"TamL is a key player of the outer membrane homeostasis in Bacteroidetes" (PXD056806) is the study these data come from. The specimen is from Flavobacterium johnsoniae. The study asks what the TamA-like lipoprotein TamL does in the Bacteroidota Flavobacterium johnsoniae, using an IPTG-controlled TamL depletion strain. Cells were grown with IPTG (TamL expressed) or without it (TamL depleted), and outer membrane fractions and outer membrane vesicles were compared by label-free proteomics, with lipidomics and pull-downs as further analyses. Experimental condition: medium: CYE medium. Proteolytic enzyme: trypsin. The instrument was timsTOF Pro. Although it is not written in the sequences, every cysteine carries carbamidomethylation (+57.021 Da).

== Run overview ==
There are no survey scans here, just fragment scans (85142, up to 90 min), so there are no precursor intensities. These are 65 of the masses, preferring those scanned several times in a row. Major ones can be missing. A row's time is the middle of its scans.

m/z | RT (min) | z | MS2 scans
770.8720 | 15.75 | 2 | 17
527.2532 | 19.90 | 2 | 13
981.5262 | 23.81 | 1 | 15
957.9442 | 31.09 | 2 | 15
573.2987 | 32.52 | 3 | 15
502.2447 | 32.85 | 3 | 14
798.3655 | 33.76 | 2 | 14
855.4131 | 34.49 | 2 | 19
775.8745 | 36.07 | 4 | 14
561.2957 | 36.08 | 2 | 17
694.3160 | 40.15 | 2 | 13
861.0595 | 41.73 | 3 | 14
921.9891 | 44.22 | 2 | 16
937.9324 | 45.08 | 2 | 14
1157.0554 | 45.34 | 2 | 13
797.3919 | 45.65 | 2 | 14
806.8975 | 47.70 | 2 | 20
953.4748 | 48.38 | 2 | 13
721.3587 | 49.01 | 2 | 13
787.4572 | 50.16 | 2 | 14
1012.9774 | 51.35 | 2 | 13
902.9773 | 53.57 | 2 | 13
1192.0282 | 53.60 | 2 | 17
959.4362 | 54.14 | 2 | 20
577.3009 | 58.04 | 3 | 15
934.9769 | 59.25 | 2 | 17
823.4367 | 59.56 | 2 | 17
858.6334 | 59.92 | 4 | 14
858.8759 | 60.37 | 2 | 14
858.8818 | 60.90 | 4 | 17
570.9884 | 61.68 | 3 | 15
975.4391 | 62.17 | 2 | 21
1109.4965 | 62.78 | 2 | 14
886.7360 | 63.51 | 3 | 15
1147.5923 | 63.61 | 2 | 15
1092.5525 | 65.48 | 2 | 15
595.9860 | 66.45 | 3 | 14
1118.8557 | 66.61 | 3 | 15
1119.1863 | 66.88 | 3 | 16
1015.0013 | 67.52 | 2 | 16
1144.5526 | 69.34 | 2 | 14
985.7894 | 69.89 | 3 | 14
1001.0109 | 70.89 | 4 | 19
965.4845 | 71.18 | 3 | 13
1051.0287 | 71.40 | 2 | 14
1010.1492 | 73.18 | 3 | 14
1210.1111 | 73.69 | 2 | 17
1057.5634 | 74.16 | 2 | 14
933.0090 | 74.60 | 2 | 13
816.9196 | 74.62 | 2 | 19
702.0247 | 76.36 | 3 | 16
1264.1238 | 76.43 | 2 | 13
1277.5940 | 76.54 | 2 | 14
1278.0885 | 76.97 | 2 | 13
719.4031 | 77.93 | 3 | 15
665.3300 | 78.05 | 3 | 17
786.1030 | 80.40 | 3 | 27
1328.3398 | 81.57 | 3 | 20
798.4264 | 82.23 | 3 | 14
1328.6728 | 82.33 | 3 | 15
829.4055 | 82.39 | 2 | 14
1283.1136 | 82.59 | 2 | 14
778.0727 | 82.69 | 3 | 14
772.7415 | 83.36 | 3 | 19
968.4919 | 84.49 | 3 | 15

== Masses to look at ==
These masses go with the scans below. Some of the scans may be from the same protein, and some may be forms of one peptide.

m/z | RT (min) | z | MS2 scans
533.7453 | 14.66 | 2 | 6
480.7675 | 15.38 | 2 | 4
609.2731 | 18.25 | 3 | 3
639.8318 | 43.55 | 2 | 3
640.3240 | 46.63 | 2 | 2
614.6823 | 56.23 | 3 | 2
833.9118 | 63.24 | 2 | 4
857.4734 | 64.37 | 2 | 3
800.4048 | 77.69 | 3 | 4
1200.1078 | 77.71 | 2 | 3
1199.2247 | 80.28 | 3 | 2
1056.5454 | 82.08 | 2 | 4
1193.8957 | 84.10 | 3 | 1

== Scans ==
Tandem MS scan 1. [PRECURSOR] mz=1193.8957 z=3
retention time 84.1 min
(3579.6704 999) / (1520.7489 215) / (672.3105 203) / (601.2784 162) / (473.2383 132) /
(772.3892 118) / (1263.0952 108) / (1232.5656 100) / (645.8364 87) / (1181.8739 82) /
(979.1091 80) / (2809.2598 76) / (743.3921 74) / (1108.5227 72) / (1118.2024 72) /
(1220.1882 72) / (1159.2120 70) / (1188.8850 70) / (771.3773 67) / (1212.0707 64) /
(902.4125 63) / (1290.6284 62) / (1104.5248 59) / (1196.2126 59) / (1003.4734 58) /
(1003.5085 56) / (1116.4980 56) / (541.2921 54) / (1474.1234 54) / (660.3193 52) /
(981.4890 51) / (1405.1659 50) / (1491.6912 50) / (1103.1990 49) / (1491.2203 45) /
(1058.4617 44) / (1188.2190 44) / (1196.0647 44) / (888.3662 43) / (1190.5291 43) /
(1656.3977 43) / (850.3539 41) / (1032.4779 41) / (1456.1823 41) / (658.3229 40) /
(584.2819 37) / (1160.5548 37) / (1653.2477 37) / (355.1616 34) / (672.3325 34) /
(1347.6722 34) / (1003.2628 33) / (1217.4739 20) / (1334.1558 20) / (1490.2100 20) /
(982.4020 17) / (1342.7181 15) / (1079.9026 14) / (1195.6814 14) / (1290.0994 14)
Top candidate: ETQELAVMVDTFRPLMVTEEAMGLDDGQYYK (99%)
What each peak is:
1520.7489,b13
672.3105,b6
601.2784,b5
473.2383,y3
1232.5656,y21++
2809.2598,y24
743.3921,a7
1108.5227,y19++
771.3773,b7
902.4125,b8
1116.4980,b10
1405.1659,y24++
1058.4617,y9
1188.2190,parent-NH3+++
1196.0647,b21++
888.3662,y7
658.3229,y5
584.2819,y4-NH3
1160.5548,b20++
1490.2100,b27++
1290.0994,b23++

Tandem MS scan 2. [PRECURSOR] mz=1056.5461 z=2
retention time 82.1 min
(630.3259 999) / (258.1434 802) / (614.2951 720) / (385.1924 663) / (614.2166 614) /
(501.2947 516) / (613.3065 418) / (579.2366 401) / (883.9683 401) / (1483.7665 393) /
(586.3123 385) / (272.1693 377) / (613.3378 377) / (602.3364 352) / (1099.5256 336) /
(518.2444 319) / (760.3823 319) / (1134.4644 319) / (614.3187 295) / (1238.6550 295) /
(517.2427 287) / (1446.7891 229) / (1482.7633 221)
Top candidate: TMLGNIPFEYGDYLIIPR (90%)
What each peak is:
630.3259,b6
385.1924,b4-H2O
613.3065,b6-NH3
883.9683,y15++
1483.7665,y12 13C
272.1693,y2
602.3364,a6
1238.6550,y10
517.2427,b5
1482.7633,y12

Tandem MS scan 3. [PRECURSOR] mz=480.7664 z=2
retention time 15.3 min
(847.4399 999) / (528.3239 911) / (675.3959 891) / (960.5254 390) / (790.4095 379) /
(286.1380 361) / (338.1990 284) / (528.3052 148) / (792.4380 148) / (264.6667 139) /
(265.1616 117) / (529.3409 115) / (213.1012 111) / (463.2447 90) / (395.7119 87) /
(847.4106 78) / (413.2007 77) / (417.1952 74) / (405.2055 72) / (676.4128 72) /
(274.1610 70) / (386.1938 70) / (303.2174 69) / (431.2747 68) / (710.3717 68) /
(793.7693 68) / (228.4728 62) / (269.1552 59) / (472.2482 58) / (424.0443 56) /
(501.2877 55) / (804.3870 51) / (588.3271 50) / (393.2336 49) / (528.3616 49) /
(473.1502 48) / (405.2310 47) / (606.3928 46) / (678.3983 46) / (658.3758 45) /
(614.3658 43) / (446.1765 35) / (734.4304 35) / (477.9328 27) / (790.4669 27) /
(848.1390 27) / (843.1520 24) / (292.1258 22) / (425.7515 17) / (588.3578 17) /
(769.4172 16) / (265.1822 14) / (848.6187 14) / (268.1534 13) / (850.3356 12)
Top candidate: LGDFPQKR (99%)
What each peak is:
847.4399,y7
528.3239,y4
675.3959,y5
960.5254,parent
790.4095,y6
286.1380,b3
338.1990,y5++
264.6667,y4++
395.7119,y6++
303.2174,y2
431.2747,y3
472.2482,parent-NH3++
658.3758,y5-NH3

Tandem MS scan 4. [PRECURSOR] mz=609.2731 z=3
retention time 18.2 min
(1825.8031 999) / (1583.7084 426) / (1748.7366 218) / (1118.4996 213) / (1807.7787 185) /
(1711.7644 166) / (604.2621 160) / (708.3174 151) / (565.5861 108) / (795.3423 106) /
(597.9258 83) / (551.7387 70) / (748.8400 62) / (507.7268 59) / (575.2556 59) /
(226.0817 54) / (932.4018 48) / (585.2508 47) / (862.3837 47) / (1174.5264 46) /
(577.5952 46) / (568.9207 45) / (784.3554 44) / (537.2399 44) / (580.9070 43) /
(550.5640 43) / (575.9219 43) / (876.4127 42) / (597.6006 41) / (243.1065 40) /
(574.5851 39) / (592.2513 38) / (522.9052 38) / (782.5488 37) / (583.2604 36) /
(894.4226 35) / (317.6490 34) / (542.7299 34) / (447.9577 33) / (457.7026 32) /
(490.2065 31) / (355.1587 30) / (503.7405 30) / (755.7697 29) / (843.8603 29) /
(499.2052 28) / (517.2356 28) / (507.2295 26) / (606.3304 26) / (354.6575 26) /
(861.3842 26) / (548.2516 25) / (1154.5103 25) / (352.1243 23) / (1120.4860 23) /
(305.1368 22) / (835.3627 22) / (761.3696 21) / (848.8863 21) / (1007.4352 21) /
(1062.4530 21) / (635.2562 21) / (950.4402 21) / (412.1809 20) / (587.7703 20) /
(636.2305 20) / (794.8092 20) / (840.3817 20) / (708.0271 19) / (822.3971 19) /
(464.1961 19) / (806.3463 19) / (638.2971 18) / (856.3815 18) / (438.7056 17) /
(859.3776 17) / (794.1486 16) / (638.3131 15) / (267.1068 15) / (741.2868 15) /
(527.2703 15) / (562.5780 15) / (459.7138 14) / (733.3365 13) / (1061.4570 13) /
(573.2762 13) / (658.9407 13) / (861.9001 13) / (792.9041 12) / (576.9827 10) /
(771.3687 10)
Top candidate: NQSGQHLEHSPFCER (99%)
What each peak is:
1825.8031,parent
1583.7084,y13
1118.4996,b10
1711.7644,y14
708.3174,y5
795.3423,y6
748.8400,y12++
507.7268,b9-NH3++
226.0817,b2-NH3
932.4018,y7
1174.5264,y9
876.4127,b8-H2O
243.1065,b2
894.4226,b8
457.7026,y7-H2O++
507.2295,b9-H2O++
354.6575,y5++
635.2562,b6-NH3
587.7703,y9++
464.1961,y3
856.3815,y14++
438.7056,b8-H2O++
1061.4570,y8

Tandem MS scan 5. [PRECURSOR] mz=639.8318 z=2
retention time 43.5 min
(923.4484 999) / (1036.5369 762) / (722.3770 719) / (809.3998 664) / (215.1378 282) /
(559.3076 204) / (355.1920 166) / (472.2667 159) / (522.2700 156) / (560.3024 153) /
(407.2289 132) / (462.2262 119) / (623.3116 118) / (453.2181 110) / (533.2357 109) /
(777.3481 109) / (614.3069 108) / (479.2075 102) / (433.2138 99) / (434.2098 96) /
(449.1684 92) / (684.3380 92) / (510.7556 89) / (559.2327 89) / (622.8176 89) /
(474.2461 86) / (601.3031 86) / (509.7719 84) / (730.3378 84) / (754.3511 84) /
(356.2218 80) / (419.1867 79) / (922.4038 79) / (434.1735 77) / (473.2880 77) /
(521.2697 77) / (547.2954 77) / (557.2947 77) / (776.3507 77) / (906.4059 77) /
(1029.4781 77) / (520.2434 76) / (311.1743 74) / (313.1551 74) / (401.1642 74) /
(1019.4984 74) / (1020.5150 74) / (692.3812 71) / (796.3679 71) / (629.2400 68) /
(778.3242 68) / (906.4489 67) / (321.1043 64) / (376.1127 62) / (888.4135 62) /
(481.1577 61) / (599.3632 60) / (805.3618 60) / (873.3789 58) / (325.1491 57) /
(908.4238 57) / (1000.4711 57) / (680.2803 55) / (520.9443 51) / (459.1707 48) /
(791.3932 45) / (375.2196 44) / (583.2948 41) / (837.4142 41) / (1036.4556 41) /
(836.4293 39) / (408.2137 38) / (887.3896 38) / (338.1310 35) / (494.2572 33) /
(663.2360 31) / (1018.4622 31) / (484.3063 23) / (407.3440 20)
Top candidate: EILNSYSVEPK (99%)
What each peak is:
923.4484,y8
1036.5369,y9
722.3770,y6
809.3998,y7
215.1378,a2
559.3076,y5
355.1920,y3-H2O
462.2262,y8++
453.2181,y8-H2O++
509.7719,y9-H2O++
356.2218,b3
557.2947,b5
906.4059,y8-NH3
1019.4984,y9-NH3
906.4489,b8
791.3932,y7-H2O
1018.4622,b9-NH3

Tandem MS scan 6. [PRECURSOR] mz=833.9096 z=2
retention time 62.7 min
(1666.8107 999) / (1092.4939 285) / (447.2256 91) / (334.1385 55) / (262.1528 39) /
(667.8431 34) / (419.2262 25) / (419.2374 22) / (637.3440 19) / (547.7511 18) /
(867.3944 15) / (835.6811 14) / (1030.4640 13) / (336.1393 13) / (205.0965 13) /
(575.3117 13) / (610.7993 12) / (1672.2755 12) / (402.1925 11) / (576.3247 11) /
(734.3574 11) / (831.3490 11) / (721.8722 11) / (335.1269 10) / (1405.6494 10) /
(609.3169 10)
Top candidate: GFELKPENDFLDSR (90%)
What each peak is:
1666.8107,parent
1092.4939,y9
447.2256,b4
334.1385,b3
262.1528,y2
419.2262,a4
1030.4640,b9
205.0965,b2
575.3117,b5
610.7993,y10++
734.3574,y6-H2O
1405.6494,b12

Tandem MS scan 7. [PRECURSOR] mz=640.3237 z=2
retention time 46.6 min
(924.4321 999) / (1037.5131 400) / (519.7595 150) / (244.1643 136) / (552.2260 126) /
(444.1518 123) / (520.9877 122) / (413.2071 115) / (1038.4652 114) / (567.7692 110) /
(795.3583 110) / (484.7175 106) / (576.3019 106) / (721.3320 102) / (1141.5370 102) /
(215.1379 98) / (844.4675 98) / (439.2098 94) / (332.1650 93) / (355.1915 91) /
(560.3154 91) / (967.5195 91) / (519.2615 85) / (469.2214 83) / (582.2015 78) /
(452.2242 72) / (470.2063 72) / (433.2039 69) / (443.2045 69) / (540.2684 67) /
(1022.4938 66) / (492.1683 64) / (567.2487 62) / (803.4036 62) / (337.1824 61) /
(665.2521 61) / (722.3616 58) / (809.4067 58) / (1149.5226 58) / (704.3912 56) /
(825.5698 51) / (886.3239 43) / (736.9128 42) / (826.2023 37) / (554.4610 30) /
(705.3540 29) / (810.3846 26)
Against scan 5, this peptide measures about 0.98 Da heavier. Shared peaks include that scan's y6 and y7. Moved by the same mass: that scan's y8 to 924.4321, y9 to 1037.5131.
Top candidate: EILN[+0.9840]SYSVEPK (99%)
What each peak is:
924.4321,y8
1037.5131,y9
244.1643,y2
721.3320,b6
215.1379,a2
355.1915,y3-H2O
519.2615,y9++
540.2684,b5-H2O
722.3616,y6
809.4067,y7
705.3540,y6-NH3

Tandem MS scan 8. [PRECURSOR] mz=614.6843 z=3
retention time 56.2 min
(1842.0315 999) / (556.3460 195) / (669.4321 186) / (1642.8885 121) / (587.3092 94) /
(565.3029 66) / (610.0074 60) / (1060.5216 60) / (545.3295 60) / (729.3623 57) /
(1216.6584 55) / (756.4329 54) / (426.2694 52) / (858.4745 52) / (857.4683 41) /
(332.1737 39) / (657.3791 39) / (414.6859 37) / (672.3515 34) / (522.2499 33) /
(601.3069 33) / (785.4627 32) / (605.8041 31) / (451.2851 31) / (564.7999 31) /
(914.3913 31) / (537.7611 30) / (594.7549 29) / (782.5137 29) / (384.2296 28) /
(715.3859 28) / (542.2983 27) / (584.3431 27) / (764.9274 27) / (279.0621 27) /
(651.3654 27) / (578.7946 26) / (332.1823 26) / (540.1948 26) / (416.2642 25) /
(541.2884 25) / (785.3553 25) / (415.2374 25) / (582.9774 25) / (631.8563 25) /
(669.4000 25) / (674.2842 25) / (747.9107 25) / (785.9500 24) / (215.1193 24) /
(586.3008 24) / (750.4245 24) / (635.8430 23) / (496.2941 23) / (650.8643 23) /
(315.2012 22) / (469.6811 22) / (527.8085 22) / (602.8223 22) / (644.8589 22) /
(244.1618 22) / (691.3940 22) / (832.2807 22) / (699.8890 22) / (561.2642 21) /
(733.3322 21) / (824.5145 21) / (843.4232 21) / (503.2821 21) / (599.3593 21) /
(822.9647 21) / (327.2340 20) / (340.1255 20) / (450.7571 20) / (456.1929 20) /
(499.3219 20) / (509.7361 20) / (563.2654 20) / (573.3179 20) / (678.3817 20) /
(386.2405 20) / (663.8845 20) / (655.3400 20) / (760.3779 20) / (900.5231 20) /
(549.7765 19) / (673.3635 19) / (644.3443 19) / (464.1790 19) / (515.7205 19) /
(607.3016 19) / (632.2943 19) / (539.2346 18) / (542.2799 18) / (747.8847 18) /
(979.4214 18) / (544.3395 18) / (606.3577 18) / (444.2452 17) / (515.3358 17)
Top candidate: KAMLVNKDCIIGLAAPK (99%)
What each peak is:
1842.0315,parent
556.3460,y6
669.4321,y7
1642.8885,y15
587.3092,b10++
1060.5216,b9
756.4329,y14++
857.4683,y16++
657.3791,b6
672.3515,b12++
522.2499,b9-NH3++
785.4627,b7
782.5137,y8
384.2296,b7-H2O++
578.7946,b10-NH3++
415.2374,internal AMLV
747.9107,y14-NH3++
315.2012,y3
244.1618,y2
699.8890,y13++
450.7571,b8++
499.3219,y5
386.2405,y4

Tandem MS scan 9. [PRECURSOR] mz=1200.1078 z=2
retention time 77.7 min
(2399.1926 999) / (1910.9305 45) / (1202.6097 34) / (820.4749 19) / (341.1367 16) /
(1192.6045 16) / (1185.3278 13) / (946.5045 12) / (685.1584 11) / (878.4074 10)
Top candidate: DFILPNELETYDEKGDFLIK (60%); alternatively another sequence or form (40%)
What each peak is:
2399.1926,parent
1910.9305,y16

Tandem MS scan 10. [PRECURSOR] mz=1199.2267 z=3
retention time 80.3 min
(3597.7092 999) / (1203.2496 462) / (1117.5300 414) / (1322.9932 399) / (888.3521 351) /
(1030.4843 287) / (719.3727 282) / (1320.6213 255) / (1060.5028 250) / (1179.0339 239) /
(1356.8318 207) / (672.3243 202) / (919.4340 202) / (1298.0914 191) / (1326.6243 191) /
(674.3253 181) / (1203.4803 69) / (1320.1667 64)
Top candidate: ETQELAVMVDTFRPLMVTEEAM[+15.9949]GLDDGQYYK (40%); alternatively ETQELAVMVDTFRPLM[+15.9949]VTEEAMGLDDGQYYK (20%); alternatively another sequence or form (40%)
These differ only in where the modification sits.
What each peak is, taking the likeliest candidate:
672.3243,b6
1298.0914,b23++

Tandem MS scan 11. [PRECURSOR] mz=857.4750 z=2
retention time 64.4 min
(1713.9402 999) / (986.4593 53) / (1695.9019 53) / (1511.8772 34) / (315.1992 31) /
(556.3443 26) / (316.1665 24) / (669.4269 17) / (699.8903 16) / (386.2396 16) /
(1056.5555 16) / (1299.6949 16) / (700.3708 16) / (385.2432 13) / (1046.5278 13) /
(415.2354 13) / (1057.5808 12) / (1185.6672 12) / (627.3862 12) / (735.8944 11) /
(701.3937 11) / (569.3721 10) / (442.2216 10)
Against scan 8, the neutral mass is about 128.10 Da lighter. Recurring here: that scan's y3, y4, y6, y7 and y13++.
Top candidate: AMLVNKDCIIGLAAPK (99%)
What each peak is:
1713.9402,parent
1511.8772,y14
315.1992,y3
556.3443,y6
316.1665,b3
669.4269,y7
699.8903,y13++
386.2396,y4
1299.6949,y12
700.3708,b13++
415.2354,b4
1057.5808,y10
1185.6672,y11
735.8944,b14++

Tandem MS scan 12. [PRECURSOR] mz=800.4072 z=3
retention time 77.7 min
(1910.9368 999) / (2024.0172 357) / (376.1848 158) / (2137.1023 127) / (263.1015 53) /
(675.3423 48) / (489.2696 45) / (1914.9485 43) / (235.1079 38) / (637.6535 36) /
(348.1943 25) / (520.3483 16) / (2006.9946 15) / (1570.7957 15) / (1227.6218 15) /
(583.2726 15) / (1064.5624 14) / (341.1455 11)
Top candidate: DFILPNELETYDEKGDFLIK (90%)
What each peak is:
1910.9368,y16
2024.0172,y17
376.1848,b3
2137.1023,y18
263.1015,b2
675.3423,y17+++
489.2696,b4
235.1079,a2
348.1943,a3
520.3483,y4
2006.9946,y17-NH3
1570.7957,y13
1227.6218,y10
583.2726,internal PNELE
1064.5624,y9
341.1455,internal PNE

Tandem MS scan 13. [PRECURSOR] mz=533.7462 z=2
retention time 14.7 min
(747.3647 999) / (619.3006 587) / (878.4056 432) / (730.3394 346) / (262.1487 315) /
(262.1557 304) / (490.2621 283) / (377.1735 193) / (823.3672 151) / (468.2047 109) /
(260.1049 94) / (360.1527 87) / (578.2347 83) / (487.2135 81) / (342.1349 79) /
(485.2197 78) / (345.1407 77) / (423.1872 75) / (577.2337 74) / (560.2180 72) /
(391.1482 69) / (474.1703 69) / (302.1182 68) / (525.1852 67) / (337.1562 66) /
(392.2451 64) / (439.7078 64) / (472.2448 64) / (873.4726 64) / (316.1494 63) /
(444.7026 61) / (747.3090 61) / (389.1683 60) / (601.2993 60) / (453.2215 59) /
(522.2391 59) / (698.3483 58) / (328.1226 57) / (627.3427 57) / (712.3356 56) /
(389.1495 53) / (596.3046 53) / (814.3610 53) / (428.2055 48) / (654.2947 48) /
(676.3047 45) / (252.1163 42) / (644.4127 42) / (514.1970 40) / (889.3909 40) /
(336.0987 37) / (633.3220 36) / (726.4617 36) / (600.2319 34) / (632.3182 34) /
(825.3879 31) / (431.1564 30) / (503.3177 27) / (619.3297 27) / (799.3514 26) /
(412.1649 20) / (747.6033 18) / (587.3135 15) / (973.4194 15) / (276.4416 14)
Top candidate: AENDFLDSR (90%)
What each peak is:
262.1487,y2
490.2621,y4
377.1735,y3
360.1527,y3-NH3
577.2337,b5
472.2448,y4-H2O
619.3297,y5-H2O

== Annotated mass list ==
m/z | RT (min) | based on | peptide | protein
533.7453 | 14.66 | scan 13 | AENDFLDSR | a variant or close relative of Homogentisate 1,2-dioxygenase (A5FM05)
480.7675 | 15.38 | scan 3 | LGDFPQKR | Homogentisate 1,2-dioxygenase (A5FM05)
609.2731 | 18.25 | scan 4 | NQSGQHLEHSPFCER | Homogentisate 1,2-dioxygenase (A5FM05)
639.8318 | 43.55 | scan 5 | EILNSYSVEPK | Homogentisate 1,2-dioxygenase (A5FM05)
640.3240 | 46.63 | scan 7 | EILN[+0.9840]SYSVEPK | Homogentisate 1,2-dioxygenase (A5FM05)
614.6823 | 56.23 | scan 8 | KAMLVNKDCIIGLAAPK | Homogentisate 1,2-dioxygenase (A5FM05)
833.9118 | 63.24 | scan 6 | GFELKPENDFLDSR | Homogentisate 1,2-dioxygenase (A5FM05)
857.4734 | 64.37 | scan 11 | AMLVNKDCIIGLAAPK | Homogentisate 1,2-dioxygenase (A5FM05)
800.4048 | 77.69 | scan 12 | DFILPNELETYDEKGDFLIK | Homogentisate 1,2-dioxygenase (A5FM05)
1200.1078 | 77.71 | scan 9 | DFILPNELETYDEKGDFLIK (uncertain) | Homogentisate 1,2-dioxygenase (A5FM05), if the peptide is right
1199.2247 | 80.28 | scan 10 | ETQELAVMVDTFRPLMVTEEAM[+15.9949]GLDDGQYYK (only a guess) | Homogentisate 1,2-dioxygenase (A5FM05), if the peptide is right
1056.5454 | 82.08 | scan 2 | TMLGNIPFEYGDYLIIPR | Homogentisate 1,2-dioxygenase (A5FM05)
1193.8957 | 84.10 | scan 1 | ETQELAVMVDTFRPLMVTEEAMGLDDGQYYK | Homogentisate 1,2-dioxygenase (A5FM05)

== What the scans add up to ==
- Scans 1, 2, 3, 4, 5, 6, 7, 8, 11, 12 and 13: 10 peptides of Homogentisate 1,2-dioxygenase (Fjoh_0728, A5FM05) or of its close relatives. Scans 9 and 10 may belong here too.